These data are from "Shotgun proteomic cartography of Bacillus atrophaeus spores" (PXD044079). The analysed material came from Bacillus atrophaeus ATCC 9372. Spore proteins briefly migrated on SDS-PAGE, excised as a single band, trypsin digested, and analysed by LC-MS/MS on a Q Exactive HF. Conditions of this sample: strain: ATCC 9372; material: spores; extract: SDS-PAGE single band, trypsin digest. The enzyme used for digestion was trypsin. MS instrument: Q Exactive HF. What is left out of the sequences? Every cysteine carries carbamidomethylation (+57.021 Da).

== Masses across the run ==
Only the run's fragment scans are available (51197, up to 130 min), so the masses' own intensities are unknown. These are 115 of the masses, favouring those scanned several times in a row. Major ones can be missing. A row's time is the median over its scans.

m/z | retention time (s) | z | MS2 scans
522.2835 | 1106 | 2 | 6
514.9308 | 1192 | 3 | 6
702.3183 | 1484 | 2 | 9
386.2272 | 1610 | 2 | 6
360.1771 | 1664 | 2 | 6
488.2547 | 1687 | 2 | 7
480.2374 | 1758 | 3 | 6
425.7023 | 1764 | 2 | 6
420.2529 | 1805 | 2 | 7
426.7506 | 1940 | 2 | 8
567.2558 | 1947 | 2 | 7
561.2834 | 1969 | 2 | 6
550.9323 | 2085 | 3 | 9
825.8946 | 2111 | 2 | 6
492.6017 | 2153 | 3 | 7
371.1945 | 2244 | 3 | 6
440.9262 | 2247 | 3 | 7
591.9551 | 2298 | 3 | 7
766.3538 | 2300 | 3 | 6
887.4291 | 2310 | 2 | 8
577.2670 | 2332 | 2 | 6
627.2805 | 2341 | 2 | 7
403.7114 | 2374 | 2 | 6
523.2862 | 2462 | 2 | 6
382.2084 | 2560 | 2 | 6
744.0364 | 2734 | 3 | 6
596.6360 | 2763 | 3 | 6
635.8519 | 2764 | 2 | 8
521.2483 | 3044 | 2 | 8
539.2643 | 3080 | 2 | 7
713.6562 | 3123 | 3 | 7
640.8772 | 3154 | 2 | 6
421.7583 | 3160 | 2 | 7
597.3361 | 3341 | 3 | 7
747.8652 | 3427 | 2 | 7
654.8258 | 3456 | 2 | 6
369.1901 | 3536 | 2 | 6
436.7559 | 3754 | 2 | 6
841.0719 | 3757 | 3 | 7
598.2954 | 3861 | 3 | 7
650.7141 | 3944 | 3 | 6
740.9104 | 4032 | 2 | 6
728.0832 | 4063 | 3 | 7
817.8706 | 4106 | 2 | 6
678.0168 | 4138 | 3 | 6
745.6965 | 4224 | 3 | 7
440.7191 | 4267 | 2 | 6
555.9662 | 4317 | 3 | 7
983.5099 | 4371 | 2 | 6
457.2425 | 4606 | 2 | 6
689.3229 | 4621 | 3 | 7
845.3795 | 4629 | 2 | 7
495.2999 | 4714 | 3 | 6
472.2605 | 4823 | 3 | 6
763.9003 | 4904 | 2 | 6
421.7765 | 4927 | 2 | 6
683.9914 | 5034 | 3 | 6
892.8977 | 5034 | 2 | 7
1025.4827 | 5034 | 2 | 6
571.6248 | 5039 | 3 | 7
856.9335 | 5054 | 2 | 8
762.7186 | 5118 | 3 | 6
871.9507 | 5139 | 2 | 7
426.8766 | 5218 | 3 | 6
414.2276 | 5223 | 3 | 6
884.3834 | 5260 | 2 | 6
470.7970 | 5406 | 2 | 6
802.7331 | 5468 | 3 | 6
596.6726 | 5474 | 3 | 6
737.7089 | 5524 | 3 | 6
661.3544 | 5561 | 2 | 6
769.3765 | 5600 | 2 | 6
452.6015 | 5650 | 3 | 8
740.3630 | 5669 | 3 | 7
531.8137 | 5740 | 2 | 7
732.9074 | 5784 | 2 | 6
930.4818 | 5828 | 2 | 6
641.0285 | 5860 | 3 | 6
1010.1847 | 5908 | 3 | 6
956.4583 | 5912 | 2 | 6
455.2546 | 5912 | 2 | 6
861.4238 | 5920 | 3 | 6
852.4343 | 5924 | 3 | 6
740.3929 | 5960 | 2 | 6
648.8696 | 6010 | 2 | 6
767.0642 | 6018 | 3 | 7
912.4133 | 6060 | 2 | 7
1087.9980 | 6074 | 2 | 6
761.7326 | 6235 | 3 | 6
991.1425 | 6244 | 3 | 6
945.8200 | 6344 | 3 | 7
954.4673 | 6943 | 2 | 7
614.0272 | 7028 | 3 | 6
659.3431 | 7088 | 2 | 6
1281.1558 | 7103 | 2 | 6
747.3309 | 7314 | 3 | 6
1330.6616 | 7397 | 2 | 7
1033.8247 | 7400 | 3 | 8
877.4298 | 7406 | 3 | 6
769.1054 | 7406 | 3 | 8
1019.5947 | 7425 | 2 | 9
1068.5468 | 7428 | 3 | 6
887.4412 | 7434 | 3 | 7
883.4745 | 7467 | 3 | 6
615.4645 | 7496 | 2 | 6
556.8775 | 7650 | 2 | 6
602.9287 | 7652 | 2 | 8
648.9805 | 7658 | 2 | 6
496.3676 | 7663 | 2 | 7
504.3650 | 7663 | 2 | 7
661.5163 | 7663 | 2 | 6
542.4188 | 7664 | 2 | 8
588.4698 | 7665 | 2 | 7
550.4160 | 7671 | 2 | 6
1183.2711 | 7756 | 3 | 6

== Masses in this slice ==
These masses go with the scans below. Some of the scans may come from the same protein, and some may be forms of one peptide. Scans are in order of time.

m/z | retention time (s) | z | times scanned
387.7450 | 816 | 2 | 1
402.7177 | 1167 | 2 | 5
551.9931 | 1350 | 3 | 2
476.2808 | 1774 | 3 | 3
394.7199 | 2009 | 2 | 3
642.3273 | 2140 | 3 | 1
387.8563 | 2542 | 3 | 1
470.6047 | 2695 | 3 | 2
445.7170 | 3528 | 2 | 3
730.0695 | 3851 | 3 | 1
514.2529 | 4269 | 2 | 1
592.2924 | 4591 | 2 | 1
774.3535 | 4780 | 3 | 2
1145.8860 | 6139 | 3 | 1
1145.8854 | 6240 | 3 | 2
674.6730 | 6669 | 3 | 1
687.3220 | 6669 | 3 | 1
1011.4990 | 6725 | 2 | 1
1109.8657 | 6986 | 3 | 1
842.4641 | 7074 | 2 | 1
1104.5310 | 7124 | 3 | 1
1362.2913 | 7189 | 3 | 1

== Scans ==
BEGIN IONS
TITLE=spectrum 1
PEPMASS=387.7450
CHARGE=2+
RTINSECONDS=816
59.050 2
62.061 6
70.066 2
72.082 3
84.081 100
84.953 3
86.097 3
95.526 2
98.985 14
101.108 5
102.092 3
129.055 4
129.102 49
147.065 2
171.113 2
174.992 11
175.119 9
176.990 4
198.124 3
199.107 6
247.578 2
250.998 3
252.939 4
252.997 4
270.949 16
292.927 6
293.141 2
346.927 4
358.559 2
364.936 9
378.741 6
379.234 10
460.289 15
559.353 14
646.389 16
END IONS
Best hit: KSVATIR (confident)
From: Transketolase (BATR1942_06975, A0ABM5LWU4)
Interpreted peaks: imm. V = 72.08; imm. K-NH3 = 84.08; imm. L/I = 86.10; a(1) = 101.11; y(1) = 175.12; b(2)-H2O = 198.12; b(2)-NH3 = 199.11; precursor-H2O^2+ = 378.74; precursor-NH3^2+ = 379.23; y(4) = 460.29; y(5) = 559.35; y(6) = 646.39

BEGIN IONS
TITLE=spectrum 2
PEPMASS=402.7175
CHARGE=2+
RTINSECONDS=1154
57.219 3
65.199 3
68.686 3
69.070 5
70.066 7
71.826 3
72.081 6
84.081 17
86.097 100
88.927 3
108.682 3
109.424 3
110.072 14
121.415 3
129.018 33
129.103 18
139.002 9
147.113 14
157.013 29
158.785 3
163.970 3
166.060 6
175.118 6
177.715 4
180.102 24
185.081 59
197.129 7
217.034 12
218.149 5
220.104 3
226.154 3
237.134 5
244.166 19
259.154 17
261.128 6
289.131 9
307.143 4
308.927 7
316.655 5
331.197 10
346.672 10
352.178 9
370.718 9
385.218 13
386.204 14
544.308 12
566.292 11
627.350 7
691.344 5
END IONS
Best hit: IM(ox)NVSPK (confident)
From: Transketolase (BATR1942_06975, A0ABM5LWU4)
Interpreted peaks: imm. P = 70.07; imm. V = 72.08; imm. K-NH3 = 84.08; imm. L/I = 86.10; y(1)-H2O = 129.10; y(1) = 147.11; b(2)-CH4SO = 197.13; y(2)-H2O = 226.15; y(2) = 244.17; b(2) = 261.13; y(3) = 331.20; precursor-CH4SO^2+ = 370.72; y(5) = 544.31; y(6)-CH4SO = 627.35; y(6) = 691.34

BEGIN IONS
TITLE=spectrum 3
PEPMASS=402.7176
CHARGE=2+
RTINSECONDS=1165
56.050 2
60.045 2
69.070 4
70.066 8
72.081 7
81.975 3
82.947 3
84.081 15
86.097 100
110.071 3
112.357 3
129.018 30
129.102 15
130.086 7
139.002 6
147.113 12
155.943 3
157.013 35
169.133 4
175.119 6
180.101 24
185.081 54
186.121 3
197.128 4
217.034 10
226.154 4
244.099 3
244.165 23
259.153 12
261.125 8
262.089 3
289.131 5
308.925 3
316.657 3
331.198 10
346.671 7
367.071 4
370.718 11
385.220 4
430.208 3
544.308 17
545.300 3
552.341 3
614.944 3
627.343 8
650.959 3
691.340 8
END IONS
The same precursor as scan 2 and at about the same time. Recurring here: that scan's b(2), y(1), y(2), y(3), y(5) and y(6).
Best hit: IM(ox)NVSPK (confident)
From: Transketolase (BATR1942_06975, A0ABM5LWU4)
Interpreted peaks: imm. S = 60.05; imm. P = 70.07; imm. V = 72.08; imm. K-NH3 = 84.08; imm. L/I = 86.10; y(1)-H2O = 129.10; y(1)-NH3 = 130.09; y(1) = 147.11; b(2)-CH4SO = 197.13; y(2)-H2O = 226.15; y(2) = 244.17; b(2) = 261.13; y(3) = 331.20; precursor-CH4SO^2+ = 370.72; y(5) = 544.31; y(6)-CH4SO = 627.34; y(6) = 691.34

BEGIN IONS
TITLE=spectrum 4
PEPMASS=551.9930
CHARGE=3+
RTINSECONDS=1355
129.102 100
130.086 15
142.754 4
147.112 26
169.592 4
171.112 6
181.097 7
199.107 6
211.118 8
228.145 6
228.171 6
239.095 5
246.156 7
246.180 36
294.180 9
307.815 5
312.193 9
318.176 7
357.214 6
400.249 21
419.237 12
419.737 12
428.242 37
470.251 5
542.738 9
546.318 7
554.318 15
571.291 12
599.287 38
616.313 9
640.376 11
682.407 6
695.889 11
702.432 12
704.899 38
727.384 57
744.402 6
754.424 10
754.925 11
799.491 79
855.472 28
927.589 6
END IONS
Best hit: ARQNEKKPTLIEVK (confident)
From: Transketolase (BATR1942_06975, A0ABM5LWU4)
Interpreted peaks: y(1)-H2O = 129.10; y(1)-NH3 = 130.09; y(1) = 147.11; int(PT-CO) = 171.11; int(PT-H2O) = 181.10; int(PT) = 199.11; b(2)-NH3 = 211.12; b(2) = 228.15; y(2)-H2O = 228.17; y(2) = 246.18; int(PTL-H2O) = 294.18; int(PTL) = 312.19; y(3)-H2O = 357.21; y(7)^2+ = 400.25; b(7)-H2O^2+ = 419.24; b(7)-H2O^2+ isotope = 419.74; b(7)^2+ = 428.24; b(4) = 470.25; precursor-NH3^3+ = 546.32; int(PTLIE) = 554.32; a(5) = 571.29; b(5) = 599.29; b(11)^2+ = 640.38; b(12)-H2O^2+ = 695.89; y(6) = 702.43; b(12)^2+ = 704.90; b(6) = 727.38; b(13)^2+ = 754.42; b(13)^2+ isotope = 754.93; y(7) = 799.49; b(7) = 855.47; y(8) = 927.59

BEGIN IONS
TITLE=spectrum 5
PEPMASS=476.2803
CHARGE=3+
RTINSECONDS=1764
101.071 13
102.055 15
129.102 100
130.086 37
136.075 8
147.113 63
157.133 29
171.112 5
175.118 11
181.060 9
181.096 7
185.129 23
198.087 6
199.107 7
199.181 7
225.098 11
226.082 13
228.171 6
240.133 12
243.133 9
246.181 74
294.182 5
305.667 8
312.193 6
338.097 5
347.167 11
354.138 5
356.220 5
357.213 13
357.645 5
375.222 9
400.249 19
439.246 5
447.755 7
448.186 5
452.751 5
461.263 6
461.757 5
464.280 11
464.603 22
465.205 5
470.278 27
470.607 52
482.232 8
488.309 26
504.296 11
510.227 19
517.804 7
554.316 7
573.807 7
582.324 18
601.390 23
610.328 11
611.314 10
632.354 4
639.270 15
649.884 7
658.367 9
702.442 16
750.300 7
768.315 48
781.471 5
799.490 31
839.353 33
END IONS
Compared with scan 4, the neutral mass is about 227.14 Da lighter. Recurring here: scan 4's y(1), y(2), y(6), y(7) and y(7)^2+.
Best hit: QNEKKPTLIEVK (confident)
From: Transketolase (BATR1942_06975, A0ABM5LWU4)
Interpreted peaks: a(1) = 101.07; imm. E = 102.06; y(1)-H2O = 129.10; y(1)-NH3 = 130.09; y(1) = 147.11; int(PT-CO) = 171.11; int(PT-H2O) = 181.10; int(PT) = 199.11; b(2)-H2O = 225.10; b(2)-NH3 = 226.08; y(2)-H2O = 228.17; int(IE) = 243.13; y(2) = 246.18; int(PTL-H2O) = 294.18; b(5)-H2O^2+ = 305.67; int(PTL) = 312.19; b(3)-H2O = 354.14; int(LIE) = 356.22; y(3)-H2O = 357.21; y(3) = 375.22; y(7)^2+ = 400.25; b(8)-H2O^2+ = 461.26; b(8)-NH3^2+ = 461.76; precursor-H2O^3+ = 470.28; precursor-NH3^3+ = 470.61; b(4)-H2O = 482.23; y(4) = 488.31; b(9)-H2O^2+ = 517.80; int(PTLIE) = 554.32; b(10)-H2O^2+ = 582.32; y(5) = 601.39; b(5)-H2O = 610.33; b(5)-NH3 = 611.31; b(11)-NH3^2+ = 632.35; y(11)^2+ = 649.88; y(6) = 702.44; y(7) = 799.49
Probably co-isolated: LAEEYGDR [z=2] - y(1) = 175.12; b(2) = 185.13; y(3) = 347.17; y(4) = 510.23; y(5) = 639.27; y(6) = 768.32; y(7) = 839.35

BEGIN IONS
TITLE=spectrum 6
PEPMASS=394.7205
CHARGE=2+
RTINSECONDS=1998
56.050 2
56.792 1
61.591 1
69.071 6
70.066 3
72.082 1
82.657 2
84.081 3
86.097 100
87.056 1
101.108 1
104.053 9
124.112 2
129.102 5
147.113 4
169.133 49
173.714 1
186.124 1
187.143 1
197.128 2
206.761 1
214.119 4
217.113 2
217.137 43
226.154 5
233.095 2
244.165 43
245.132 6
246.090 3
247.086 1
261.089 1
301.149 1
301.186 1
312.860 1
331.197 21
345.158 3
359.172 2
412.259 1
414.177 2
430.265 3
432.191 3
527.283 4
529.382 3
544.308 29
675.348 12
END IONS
Relative to scan 2, this peptide measures about 15.99 Da lighter. The peaks in common include that scan's y(1), y(2), y(3) and y(5). Moved by the same mass: scan 2's b(2) to 245.13, y(6) to 675.35.
Best hit: IMNVSPK (confident)
From: Transketolase (BATR1942_06975, A0ABM5LWU4)
Interpreted peaks: imm. P = 70.07; imm. V = 72.08; imm. K-NH3 = 84.08; imm. L/I = 86.10; imm. N = 87.06; imm. K = 101.11; imm. M = 104.05; y(1)-H2O = 129.10; y(1) = 147.11; int(NV-CO) = 186.12; int(NV) = 214.12; a(2) = 217.14; y(2)-H2O = 226.15; y(2) = 244.17; b(2) = 245.13; int(MN) = 246.09; int(NVS) = 301.15; y(3) = 331.20; int(MNV) = 345.16; b(3) = 359.17; y(4)-H2O = 412.26; y(4) = 430.27; int(MNVS) = 432.19; y(5)-NH3 = 527.28; y(5) = 544.31; y(6) = 675.35

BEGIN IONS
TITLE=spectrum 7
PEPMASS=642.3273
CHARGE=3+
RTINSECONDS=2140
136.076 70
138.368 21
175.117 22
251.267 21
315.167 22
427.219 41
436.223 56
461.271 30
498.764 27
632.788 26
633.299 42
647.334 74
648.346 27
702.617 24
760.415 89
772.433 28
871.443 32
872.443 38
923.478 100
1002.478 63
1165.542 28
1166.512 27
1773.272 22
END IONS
Best hit: KGGHIYNTMYIADKEGK (probable)
From: Hydrolase (BATR1942_04540, A0ABM5LW32)
Interpreted peaks: imm. Y = 136.08; y(3)-H2O = 315.17; b(8)-H2O^2+ = 427.22; b(8)^2+ = 436.22; y(4) = 461.27; y(6) = 647.33; y(7) = 760.42; b(8) = 871.44; y(8) = 923.48; b(9) = 1002.48; b(10) = 1165.54

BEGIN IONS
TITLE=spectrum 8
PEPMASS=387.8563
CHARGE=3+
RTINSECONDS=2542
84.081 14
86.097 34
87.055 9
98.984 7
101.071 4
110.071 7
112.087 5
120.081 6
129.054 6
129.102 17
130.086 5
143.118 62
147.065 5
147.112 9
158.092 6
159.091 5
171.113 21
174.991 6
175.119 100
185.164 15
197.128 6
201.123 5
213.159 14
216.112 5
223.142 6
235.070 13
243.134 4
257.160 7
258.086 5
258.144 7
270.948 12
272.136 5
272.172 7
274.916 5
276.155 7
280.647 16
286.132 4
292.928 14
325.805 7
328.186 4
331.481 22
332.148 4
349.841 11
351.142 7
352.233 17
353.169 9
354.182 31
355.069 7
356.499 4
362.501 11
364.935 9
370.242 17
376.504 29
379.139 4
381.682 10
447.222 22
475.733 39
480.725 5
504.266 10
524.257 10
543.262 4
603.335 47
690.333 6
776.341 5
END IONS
Best hit: NPGWFNRDR (confident)
From: Transketolase (BATR1942_06975, A0ABM5LWU4)
Interpreted peaks: a(1) = 87.06; imm. R-NH3 = 112.09; imm. F = 120.08; y(1)-NH3 = 158.09; imm. W = 159.09; y(1) = 175.12; y(2)-H2O = 272.14; y(4)^2+ = 280.65; y(8)^3+ = 349.84; y(5)^2+ = 354.18; y(6)^2+ = 447.22; y(7)^2+ = 475.73; y(8)^2+ = 524.26; y(4)-NH3 = 543.26; y(5)-NH3 = 690.33

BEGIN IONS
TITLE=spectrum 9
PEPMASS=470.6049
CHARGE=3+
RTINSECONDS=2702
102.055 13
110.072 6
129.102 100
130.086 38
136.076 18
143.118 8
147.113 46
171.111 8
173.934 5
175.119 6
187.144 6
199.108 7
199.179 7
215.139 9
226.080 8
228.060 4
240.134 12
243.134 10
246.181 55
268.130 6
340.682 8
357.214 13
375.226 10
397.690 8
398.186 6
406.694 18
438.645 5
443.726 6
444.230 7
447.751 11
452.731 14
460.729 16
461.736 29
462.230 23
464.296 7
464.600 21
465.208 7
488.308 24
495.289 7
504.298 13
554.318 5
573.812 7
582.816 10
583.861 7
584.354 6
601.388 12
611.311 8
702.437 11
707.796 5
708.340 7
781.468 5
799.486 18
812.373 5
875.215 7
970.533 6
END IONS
Relative to scan 5, this peptide measures about 17.03 Da lighter. Recurring here: that scan's y(1), y(2), y(3), y(4), y(5), y(6) and y(7).
Best hit: (pyro)-QNEKKPTLIEVK (confident)
From: Transketolase (BATR1942_06975, A0ABM5LWU4)
Interpreted peaks: imm. E = 102.06; y(1)-H2O = 129.10; y(1)-NH3 = 130.09; y(1) = 147.11; int(PT-CO) = 171.11; int(TL-CO) = 187.14; int(PT) = 199.11; int(TL) = 215.14; b(2) = 226.08; int(IE) = 243.13; y(2) = 246.18; y(3)-H2O = 357.21; y(3) = 375.23; y(8)^2+ = 464.30; precursor-H2O^3+ = 464.60; b(4)-H2O = 465.21; y(4) = 488.31; int(PTLIE) = 554.32; b(10)-H2O^2+ = 573.81; b(10)^2+ = 582.82; y(10)-H2O^2+ = 583.86; y(10)-NH3^2+ = 584.35; y(5) = 601.39; b(5) = 611.31; y(6) = 702.44; y(7)-H2O = 781.47; y(7) = 799.49

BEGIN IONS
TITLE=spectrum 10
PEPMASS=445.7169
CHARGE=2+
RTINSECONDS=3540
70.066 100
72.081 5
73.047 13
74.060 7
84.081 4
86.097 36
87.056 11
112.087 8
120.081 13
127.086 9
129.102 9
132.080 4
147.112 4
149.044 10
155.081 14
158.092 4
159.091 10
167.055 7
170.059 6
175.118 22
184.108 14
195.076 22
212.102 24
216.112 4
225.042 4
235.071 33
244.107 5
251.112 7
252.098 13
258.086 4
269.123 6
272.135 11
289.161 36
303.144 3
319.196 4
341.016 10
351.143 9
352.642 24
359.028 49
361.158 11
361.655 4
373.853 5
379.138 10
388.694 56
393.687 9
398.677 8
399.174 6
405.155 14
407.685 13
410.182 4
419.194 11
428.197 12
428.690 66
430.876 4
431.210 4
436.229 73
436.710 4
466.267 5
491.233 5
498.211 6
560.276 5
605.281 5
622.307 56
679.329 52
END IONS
Best hit: NPGWFNR (confident)
From: Transketolase (BATR1942_06975, A0ABM5LWU4)
Interpreted peaks: imm. P = 70.07; a(1) = 87.06; imm. R-NH3 = 112.09; imm. F = 120.08; int(PG-CO) = 127.09; int(PG) = 155.08; y(1)-NH3 = 158.09; imm. W = 159.09; y(1) = 175.12; a(2) = 184.11; b(2)-NH3 = 195.08; b(2) = 212.10; int(GW-CO) = 216.11; int(GW) = 244.11; b(3)-H2O = 251.11; b(3)-NH3 = 252.10; b(3) = 269.12; y(2)-NH3 = 272.14; y(2) = 289.16; y(4)-NH3^2+ = 303.14; y(6)^2+ = 388.69; y(3) = 436.23; precursor-H2O^2+ = 436.71; y(4)-NH3 = 605.28; y(4) = 622.31; y(5) = 679.33

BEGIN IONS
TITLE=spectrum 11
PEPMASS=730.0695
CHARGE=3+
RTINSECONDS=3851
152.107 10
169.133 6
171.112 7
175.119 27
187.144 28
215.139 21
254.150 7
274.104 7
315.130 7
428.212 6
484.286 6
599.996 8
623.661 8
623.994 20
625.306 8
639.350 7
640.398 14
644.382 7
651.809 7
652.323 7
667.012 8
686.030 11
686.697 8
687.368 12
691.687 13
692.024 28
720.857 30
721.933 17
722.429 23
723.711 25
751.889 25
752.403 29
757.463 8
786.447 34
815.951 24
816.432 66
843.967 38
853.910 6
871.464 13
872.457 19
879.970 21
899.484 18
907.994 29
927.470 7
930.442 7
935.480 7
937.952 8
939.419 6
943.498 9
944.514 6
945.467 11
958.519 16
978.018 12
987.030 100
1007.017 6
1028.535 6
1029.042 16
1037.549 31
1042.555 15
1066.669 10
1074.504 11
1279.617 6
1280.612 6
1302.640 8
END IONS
Best hit: unidentified

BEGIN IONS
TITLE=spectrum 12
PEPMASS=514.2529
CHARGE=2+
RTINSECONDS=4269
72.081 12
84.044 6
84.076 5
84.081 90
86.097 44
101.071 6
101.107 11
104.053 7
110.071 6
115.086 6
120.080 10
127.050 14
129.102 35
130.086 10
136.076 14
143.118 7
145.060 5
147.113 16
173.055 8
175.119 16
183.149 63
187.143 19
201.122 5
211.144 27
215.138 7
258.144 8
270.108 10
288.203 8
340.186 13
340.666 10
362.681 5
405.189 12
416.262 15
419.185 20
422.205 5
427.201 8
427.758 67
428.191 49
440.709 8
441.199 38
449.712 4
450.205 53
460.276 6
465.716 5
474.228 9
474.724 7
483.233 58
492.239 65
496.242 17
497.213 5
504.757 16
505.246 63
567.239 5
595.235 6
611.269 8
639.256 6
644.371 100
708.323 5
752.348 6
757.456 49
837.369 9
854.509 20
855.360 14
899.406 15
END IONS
Best hit: TLSIDAIEK and a calcium ion in place of two protons (+37.947 Da), position not fixed by the fragments (likely)
From: Transketolase (BATR1942_06975, A0ABM5LWU4), if the peptide is right
Interpreted peaks: imm. E-H2O = 84.04; imm. K-NH3 = 84.08; imm. L/I = 86.10; imm. K = 101.11; y(1)-H2O = 129.10; y(1)-NH3 = 130.09; y(1) = 147.11; a(2) = 187.14; b(2) = 215.14; y(2)-H2O = 258.14; y(4) = 460.28; precursor-H2O^2+ = 505.25; y(5)-H2O = 595.24; y(6)-H2O = 708.32; b(7) = 752.35

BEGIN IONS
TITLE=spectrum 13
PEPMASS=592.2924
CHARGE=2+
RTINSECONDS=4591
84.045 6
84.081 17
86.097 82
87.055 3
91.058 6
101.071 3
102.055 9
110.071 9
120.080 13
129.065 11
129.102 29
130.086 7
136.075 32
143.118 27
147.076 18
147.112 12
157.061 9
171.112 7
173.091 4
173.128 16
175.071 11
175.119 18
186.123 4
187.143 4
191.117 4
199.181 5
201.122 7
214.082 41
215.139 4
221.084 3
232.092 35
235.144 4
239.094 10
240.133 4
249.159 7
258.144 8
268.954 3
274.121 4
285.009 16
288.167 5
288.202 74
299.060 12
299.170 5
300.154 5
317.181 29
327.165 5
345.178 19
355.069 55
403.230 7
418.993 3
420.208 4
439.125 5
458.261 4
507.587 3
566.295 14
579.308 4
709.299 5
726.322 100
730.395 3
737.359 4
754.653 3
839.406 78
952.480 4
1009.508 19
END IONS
Best hit: SSGLICYDIR (confident)
From: Hydrolase (BATR1942_04540, A0ABM5LW32)
Interpreted peaks: imm. L/I = 86.10; imm. Y = 136.08; int(GL-CO) = 143.12; a(2) = 147.08; b(2)-H2O = 157.06; int(GL) = 171.11; b(2) = 175.07; y(1) = 175.12; b(3)-H2O = 214.08; b(3) = 232.09; int(SGL-H2O) = 240.13; int(SGL) = 258.14; int(IC) = 274.12; y(2) = 288.20; a(4) = 317.18; b(4)-H2O = 327.17; b(4) = 345.18; y(3) = 403.23; y(6)^2+ = 420.21; int(CYD) = 439.13; b(5) = 458.26; y(4) = 566.30; y(5)-NH3 = 709.30; y(5) = 726.32; y(6) = 839.41; y(7) = 952.48; y(8) = 1009.51

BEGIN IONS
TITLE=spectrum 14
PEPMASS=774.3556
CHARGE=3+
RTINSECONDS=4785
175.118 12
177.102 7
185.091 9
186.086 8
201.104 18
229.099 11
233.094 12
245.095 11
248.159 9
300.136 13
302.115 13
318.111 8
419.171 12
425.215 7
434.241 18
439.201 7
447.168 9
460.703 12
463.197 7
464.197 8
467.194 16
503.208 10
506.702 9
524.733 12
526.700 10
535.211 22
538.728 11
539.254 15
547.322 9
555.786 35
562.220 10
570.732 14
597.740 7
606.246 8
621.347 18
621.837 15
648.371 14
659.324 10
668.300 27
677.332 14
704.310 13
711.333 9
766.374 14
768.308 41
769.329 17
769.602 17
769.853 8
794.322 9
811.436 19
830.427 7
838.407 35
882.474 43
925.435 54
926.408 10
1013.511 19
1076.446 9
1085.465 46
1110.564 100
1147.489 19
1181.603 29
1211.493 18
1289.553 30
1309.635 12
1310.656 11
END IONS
Best hit: ANSGHPGM(ox)PM(ox)GAAPMAYTLWTK (confident)
From: Transketolase (BATR1942_06975, A0ABM5LWU4)
Interpreted peaks: b(2) = 186.09; int(PM-CO) = 201.10; int(PM) = 229.10; int(M(ox)P) = 245.10; y(2) = 248.16; int(APM) = 300.14; int(PGM(ox)) = 302.12; y(3) = 434.24; a(5) = 439.20; int(PMAY) = 463.20; b(5) = 467.19; b(10)^2+ = 506.70; b(11)-NH3^2+ = 526.70; b(11)^2+ = 535.21; y(4) = 547.32; y(9)^2+ = 555.79; b(12)-NH3^2+ = 562.22; b(12)^2+ = 570.73; b(13)-NH3^2+ = 597.74; b(13)^2+ = 606.25; y(5) = 648.37; int(PMAYTL) = 677.33; b(8)-CH4SO = 704.31; b(8) = 768.31; y(6) = 811.44; y(7) = 882.47; y(8) = 1013.51; y(9) = 1110.56; b(13)-CH4SO = 1147.49; y(10) = 1181.60; b(13) = 1211.49

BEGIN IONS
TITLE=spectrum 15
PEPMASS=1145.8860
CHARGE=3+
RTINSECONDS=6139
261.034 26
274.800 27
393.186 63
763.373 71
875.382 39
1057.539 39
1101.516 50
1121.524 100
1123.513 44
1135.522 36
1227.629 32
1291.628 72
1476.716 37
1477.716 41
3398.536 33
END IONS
Best hit: TPGHPEYGHTAGVDATTGPLGQGIGMAVGM(ox)AIAER (possible)
From: Transketolase (BATR1942_06975, A0ABM5LWU4), if the peptide is right
Interpreted peaks: b(4) = 393.19; y(7) = 763.37; b(18)^2+ = 875.38; y(22)-H2O^2+ = 1057.54; b(23)^2+ = 1101.52; y(11) = 1121.52; y(13) = 1291.63; y(15) = 1476.72; y(15) isotope = 1477.72

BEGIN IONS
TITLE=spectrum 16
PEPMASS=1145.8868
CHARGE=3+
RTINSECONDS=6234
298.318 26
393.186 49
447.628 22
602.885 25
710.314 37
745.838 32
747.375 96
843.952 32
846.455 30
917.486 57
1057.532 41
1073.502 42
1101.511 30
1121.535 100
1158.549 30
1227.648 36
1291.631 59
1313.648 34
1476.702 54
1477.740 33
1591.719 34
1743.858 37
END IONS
Best hit: TPGHPEYGHTAGVDATTGPLGQGIGM(ox)AVGMAIAER (probable)
From: Transketolase (BATR1942_06975, A0ABM5LWU4)
Interpreted peaks: b(4) = 393.19; b(14)^2+ = 710.31; b(15)^2+ = 745.84; y(7) = 747.38; y(17)^2+ = 843.95; y(8) = 846.46; y(9) = 917.49; y(22)-H2O^2+ = 1057.53; b(23)^2+ = 1101.51; y(11) = 1121.54; y(13)-CH4SO = 1227.65; y(13) = 1291.63; y(15) = 1476.70; b(16) = 1591.72; y(18) = 1743.86

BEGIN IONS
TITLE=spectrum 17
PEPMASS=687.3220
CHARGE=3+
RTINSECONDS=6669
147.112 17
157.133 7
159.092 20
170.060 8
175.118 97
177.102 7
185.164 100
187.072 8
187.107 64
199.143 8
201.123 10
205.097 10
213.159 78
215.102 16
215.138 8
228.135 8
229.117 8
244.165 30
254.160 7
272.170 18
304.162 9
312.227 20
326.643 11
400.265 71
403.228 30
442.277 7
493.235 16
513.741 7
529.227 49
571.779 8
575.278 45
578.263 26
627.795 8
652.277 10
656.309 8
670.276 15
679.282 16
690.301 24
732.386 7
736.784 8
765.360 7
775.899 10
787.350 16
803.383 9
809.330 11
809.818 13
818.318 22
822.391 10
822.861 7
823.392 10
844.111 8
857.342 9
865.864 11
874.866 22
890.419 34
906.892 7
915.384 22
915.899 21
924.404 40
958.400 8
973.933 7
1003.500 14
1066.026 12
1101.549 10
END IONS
Best hit: LVVLYDSNDISLDGDLDR with a calcium ion in place of two protons (+37.947 Da); the site is not settled (probable)
From: Transketolase (BATR1942_06975, A0ABM5LWU4)
Interpreted peaks: y(1) = 175.12; a(2) = 185.16; int(VV) = 199.14; int(IS) = 201.12; b(2) = 213.16; int(LD) = 229.12; b(3) = 312.23; y(3) = 403.23; y(5) = 575.28; y(12)-H2O^2+ = 670.28; y(12)^2+ = 679.28; y(6) = 690.30; y(13)^2+ = 736.78; y(7) = 803.38; y(14)-NH3^2+ = 809.82; y(14)^2+ = 818.32; y(15)-H2O^2+ = 865.86; y(15)^2+ = 874.87; y(8) = 890.42; y(16)-H2O^2+ = 915.38; y(16)^2+ = 924.40; y(17)^2+ = 973.93; y(9) = 1003.50

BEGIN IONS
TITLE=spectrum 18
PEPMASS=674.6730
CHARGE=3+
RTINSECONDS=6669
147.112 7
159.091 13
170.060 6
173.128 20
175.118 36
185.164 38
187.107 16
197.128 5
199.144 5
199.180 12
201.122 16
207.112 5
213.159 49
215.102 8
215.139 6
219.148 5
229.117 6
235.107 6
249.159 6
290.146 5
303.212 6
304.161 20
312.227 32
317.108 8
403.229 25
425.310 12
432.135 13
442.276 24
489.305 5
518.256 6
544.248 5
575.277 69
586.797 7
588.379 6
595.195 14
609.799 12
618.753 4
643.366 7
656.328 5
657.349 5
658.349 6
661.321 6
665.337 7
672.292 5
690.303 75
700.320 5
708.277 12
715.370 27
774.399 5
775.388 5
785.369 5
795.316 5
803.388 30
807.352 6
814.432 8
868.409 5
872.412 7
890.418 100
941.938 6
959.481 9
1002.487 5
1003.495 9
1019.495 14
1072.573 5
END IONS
Compared with scan 17, this peptide measures about 37.95 Da lighter. Shared peaks include that scan's b(3), y(1), y(3), y(5), y(6), y(7), y(8) and y(9).
Best hit: LVVLYDSNDISLDGDLDR (confident)
From: Transketolase (BATR1942_06975, A0ABM5LWU4)
Interpreted peaks: int(IS-CO) = 173.13; y(1) = 175.12; a(2) = 185.16; int(VV) = 199.14; int(IS) = 201.12; b(2) = 213.16; int(DI) = 229.12; y(2) = 290.15; b(3) = 312.23; int(DSN) = 317.11; y(3) = 403.23; b(4) = 425.31; int(DSND) = 432.14; y(4) = 518.26; y(5) = 575.28; b(5) = 588.38; y(6)-H2O = 672.29; y(6) = 690.30; y(7)-H2O = 785.37; y(7) = 803.39; y(8)-H2O = 872.41; y(8) = 890.42; y(9) = 1003.50; b(9) = 1019.50

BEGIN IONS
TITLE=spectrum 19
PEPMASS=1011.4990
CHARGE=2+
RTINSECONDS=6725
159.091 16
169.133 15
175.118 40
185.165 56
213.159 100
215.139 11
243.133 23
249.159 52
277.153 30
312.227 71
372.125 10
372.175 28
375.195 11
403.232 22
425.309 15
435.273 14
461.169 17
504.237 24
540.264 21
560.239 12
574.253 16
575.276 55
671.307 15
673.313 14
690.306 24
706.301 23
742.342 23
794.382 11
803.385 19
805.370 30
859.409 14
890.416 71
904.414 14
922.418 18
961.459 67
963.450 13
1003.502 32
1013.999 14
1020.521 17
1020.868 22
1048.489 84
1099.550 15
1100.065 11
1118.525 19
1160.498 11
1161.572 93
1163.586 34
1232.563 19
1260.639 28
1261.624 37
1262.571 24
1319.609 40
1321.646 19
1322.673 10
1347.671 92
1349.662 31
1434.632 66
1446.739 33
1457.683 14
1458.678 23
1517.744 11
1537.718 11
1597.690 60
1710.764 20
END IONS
Same neutral mass as scan 18, at another charge. The peaks in common include scan 18's b(4), y(1), y(3), y(5), y(6), y(7), y(8) and y(9).
Best hit: LVVLYDSNDISLDGDLDR (probable)
From: Transketolase (BATR1942_06975, A0ABM5LWU4)
Interpreted peaks: y(1) = 175.12; a(2) = 185.17; b(2) = 213.16; b(3) = 312.23; y(3) = 403.23; b(4) = 425.31; y(5) = 575.28; y(6) = 690.31; y(7) = 803.39; y(8) = 890.42; y(9) = 1003.50; y(10) = 1118.53; y(11) = 1232.56; y(12) = 1319.61; y(13) = 1434.63; y(14) = 1597.69; y(15) = 1710.76

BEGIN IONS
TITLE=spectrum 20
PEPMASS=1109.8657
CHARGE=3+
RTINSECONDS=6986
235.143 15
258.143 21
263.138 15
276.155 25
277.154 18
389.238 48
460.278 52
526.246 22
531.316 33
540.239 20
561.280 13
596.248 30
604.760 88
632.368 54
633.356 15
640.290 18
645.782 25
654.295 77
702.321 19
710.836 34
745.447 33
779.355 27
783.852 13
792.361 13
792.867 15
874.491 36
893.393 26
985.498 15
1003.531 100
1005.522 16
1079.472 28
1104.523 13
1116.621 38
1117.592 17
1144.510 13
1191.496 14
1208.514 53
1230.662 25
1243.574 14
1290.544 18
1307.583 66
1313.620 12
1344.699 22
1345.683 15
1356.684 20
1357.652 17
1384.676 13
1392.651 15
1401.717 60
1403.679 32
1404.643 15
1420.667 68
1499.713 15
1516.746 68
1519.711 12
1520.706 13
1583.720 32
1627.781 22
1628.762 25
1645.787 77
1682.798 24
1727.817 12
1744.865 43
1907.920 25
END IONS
Best hit: QRFEAM(ox)NWEVLYVEDGNNIEELTAALEK (confident)
From: Transketolase (BATR1942_06975, A0ABM5LWU4)
Interpreted peaks: int(YV-CO) = 235.14; y(2)-H2O = 258.14; int(YV) = 263.14; y(2) = 276.16; int(LY) = 277.15; y(3) = 389.24; y(4) = 460.28; y(5) = 531.32; b(8)^2+ = 540.24; b(4) = 561.28; b(9)-NH3^2+ = 596.25; b(9)^2+ = 604.76; y(6) = 632.37; b(10)-NH3^2+ = 645.78; b(10)^2+ = 654.30; b(11)-NH3^2+ = 702.32; b(11)^2+ = 710.84; y(7) = 745.45; b(6) = 779.36; b(12)-NH3^2+ = 783.85; b(12)^2+ = 792.36; b(12)^2+ isotope = 792.87; y(8) = 874.49; b(7) = 893.39; y(9) = 1003.53; b(8) = 1079.47; y(10) = 1116.62; b(9)-CH4SO = 1144.51; b(9)-NH3 = 1191.50; b(9) = 1208.51; y(11) = 1230.66; b(10)-NH3 = 1290.54; b(10) = 1307.58; y(12) = 1344.70; y(13) = 1401.72; b(11) = 1420.67; y(14)-NH3 = 1499.71; y(14) = 1516.75; b(12) = 1583.72; y(15)-H2O = 1627.78; y(15)-NH3 = 1628.76; y(15) = 1645.79; b(13) = 1682.80; y(16)-NH3 = 1727.82; y(16) = 1744.87; y(17) = 1907.92

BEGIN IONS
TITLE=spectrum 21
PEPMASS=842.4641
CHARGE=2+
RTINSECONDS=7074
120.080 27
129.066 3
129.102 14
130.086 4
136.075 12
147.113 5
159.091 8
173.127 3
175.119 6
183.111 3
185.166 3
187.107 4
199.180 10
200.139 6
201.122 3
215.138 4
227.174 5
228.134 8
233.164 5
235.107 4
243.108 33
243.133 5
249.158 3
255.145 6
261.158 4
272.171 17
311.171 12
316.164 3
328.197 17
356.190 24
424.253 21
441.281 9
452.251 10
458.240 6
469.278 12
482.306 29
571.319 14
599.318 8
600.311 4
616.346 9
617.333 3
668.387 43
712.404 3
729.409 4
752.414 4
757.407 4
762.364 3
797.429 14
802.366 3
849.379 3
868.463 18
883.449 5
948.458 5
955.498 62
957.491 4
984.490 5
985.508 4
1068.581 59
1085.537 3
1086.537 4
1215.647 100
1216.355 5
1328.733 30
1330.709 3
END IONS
Best hit: GANLLFISAEWPLPR (confident)
From: Hydrolase (BATR1942_04540, A0ABM5LW32)
Interpreted peaks: imm. F = 120.08; b(2) = 129.07; imm. W = 159.09; int(IS-CO) = 173.13; y(1) = 175.12; int(IS-H2O) = 183.11; int(LL-CO) = 199.18; int(NL-CO) = 200.14; int(IS) = 201.12; int(LL) = 227.17; int(NL) = 228.13; int(LF-CO) = 233.16; b(3) = 243.11; y(2)-NH3 = 255.15; int(LF) = 261.16; y(2) = 272.17; a(4) = 328.20; b(4) = 356.19; a(5) = 441.28; b(5)-NH3 = 452.25; b(5) = 469.28; y(4) = 482.31; b(6)-NH3 = 599.32; b(6) = 616.35; y(5) = 668.39; b(7)-NH3 = 712.40; y(6) = 797.43; y(7) = 868.46; y(8) = 955.50; y(9) = 1068.58; y(10) = 1215.65; y(11) = 1328.73

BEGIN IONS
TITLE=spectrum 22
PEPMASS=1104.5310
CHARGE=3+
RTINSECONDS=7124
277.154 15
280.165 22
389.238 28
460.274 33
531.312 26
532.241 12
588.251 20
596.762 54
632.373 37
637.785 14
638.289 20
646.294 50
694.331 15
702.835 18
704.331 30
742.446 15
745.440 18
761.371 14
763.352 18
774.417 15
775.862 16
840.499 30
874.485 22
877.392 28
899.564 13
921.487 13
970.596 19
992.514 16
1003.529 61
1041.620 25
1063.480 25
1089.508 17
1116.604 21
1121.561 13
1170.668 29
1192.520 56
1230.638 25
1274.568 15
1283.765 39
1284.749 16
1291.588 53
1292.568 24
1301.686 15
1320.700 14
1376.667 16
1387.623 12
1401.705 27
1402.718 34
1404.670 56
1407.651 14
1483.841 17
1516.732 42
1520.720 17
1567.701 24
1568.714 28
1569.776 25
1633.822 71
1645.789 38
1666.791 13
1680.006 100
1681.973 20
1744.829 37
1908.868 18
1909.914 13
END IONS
Against scan 20, the neutral mass is about 16.00 Da lighter. The peaks in common include scan 20's y(8), y(9), y(10), y(11), y(13), y(14), y(15) and y(16). Shifted by that mass, divided by the ion's charge: scan 20's b(6) to 763.35, b(7) to 877.39, b(8) to 1063.48, b(8)^2+ to 532.24, b(9) to 1192.52.
Best hit: QRFEAMNWEVLYVEDGNNIEELTAALEK (confident)
From: Transketolase (BATR1942_06975, A0ABM5LWU4)
Interpreted peaks: int(LY) = 277.15; y(3) = 389.24; y(4) = 460.27; y(5) = 531.31; b(8)^2+ = 532.24; b(9)-NH3^2+ = 588.25; b(9)^2+ = 596.76; b(10)-NH3^2+ = 637.79; b(10)-NH3^2+ isotope = 638.29; b(10)^2+ = 646.29; b(11)-NH3^2+ = 694.33; b(11)^2+ = 702.84; y(7) = 745.44; b(6) = 763.35; b(12)-NH3^2+ = 775.86; y(8) = 874.49; b(7) = 877.39; y(9) = 1003.53; b(8) = 1063.48; y(10) = 1116.60; b(9) = 1192.52; y(11) = 1230.64; b(10)-NH3 = 1274.57; b(10) = 1291.59; a(11) = 1376.67; b(11)-NH3 = 1387.62; y(13) = 1401.71; y(13) isotope = 1402.72; b(11) = 1404.67; y(14) = 1516.73; y(15) = 1645.79; b(13) = 1666.79; y(16) = 1744.83

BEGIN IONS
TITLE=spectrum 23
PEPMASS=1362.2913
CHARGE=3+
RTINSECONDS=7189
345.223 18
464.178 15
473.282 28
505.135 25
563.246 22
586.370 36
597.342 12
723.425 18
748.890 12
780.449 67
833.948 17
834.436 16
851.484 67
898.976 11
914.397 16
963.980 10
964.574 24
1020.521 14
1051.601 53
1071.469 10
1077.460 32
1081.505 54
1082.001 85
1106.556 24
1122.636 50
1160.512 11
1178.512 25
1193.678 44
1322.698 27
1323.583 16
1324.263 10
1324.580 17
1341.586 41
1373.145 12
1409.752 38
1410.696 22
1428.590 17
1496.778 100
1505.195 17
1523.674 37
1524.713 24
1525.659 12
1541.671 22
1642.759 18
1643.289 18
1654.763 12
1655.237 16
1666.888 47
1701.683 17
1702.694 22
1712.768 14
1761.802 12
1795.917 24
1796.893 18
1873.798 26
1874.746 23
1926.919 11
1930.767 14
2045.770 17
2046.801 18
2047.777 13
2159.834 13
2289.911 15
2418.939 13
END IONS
Best hit: DSFNVVDHYTYSICGDGDLMEGISSEAASLAGHLQLGR (confident)
From: Transketolase (BATR1942_06975, A0ABM5LWU4)
Interpreted peaks: y(3) = 345.22; b(4) = 464.18; y(4) = 473.28; b(5) = 563.25; y(5) = 586.37; y(12)^2+ = 597.34; y(6) = 723.43; y(15)^2+ = 748.89; y(7) = 780.45; y(17)^2+ = 833.95; y(8) = 851.48; b(8) = 914.40; y(19)^2+ = 963.98; y(9) = 964.57; y(20)^2+ = 1020.52; y(10) = 1051.60; b(9) = 1077.46; y(22)^2+ = 1106.56; y(11) = 1122.64; b(10)-H2O = 1160.51; b(10) = 1178.51; y(12) = 1193.68; y(13) = 1322.70; b(11)-H2O = 1323.58; b(11)-H2O isotope = 1324.58; b(11) = 1341.59; y(14) = 1409.75; b(12) = 1428.59; y(15) = 1496.78; b(13)-H2O = 1523.67; b(13) = 1541.67; y(31)^2+ = 1654.76; y(17) = 1666.89; y(33)^2+ = 1761.80; y(18) = 1795.92; b(16) = 1873.80; b(17) = 1930.77; b(20) = 2289.91; b(21) = 2418.94

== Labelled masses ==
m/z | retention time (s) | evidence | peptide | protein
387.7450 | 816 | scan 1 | KSVATIR | Transketolase (A0ABM5LWU4)
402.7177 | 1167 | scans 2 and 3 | IM(ox)NVSPK | Transketolase (A0ABM5LWU4)
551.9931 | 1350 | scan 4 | ARQNEKKPTLIEVK | Transketolase (A0ABM5LWU4)
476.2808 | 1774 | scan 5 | QNEKKPTLIEVK | Transketolase (A0ABM5LWU4)
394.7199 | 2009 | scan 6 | IMNVSPK | Transketolase (A0ABM5LWU4)
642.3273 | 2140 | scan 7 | KGGHIYNTMYIADKEGK | Hydrolase (A0ABM5LW32)
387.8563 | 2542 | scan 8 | NPGWFNRDR | Transketolase (A0ABM5LWU4)
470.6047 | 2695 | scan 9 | (pyro)-QNEKKPTLIEVK | Transketolase (A0ABM5LWU4)
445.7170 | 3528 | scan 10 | NPGWFNR | Transketolase (A0ABM5LWU4)
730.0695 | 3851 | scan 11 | not assigned | -
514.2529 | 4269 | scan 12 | TLSIDAIEK with a calcium ion in place of two protons (+37.947 Da) (unlocalised) (uncertain) | Transketolase (A0ABM5LWU4), if the peptide is right
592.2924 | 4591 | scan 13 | SSGLICYDIR | Hydrolase (A0ABM5LW32)
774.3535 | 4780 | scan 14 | ANSGHPGM(ox)PM(ox)GAAPMAYTLWTK | Transketolase (A0ABM5LWU4)
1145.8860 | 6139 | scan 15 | TPGHPEYGHTAGVDATTGPLGQGIGMAVGM(ox)AIAER (uncertain) | Transketolase (A0ABM5LWU4), if the peptide is right
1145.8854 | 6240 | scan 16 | TPGHPEYGHTAGVDATTGPLGQGIGM(ox)AVGMAIAER | Transketolase (A0ABM5LWU4)
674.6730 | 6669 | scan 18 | LVVLYDSNDISLDGDLDR | Transketolase (A0ABM5LWU4)
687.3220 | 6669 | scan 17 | LVVLYDSNDISLDGDLDR with a calcium ion in place of two protons (+37.947 Da) (unlocalised) | Transketolase (A0ABM5LWU4)
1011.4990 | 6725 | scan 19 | LVVLYDSNDISLDGDLDR | Transketolase (A0ABM5LWU4)
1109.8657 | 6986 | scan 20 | QRFEAM(ox)NWEVLYVEDGNNIEELTAALEK | Transketolase (A0ABM5LWU4)
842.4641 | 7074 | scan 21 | GANLLFISAEWPLPR | Hydrolase (A0ABM5LW32)
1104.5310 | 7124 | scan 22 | QRFEAMNWEVLYVEDGNNIEELTAALEK | Transketolase (A0ABM5LWU4)
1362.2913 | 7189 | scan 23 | DSFNVVDHYTYSICGDGDLMEGISSEAASLAGHLQLGR | Transketolase (A0ABM5LWU4)

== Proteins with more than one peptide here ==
- Scans 1, 2, 3, 4, 5, 6, 8, 9, 10, 14, 16, 17, 18, 19, 20, 22 and 23: 11 peptides of Transketolase (BATR1942_06975, A0ABM5LWU4). These scans cover residues 7-13, 23-60, 98-132, 141-196 and 204-245 of its 667 residues. Scans 12 and 15 may belong here too.
- Scans 7, 13 and 21: 3 peptides of Hydrolase (BATR1942_04540, A0ABM5LW32). These scans cover residues 88-104, 140-149 and 161-175 of its 259 residues.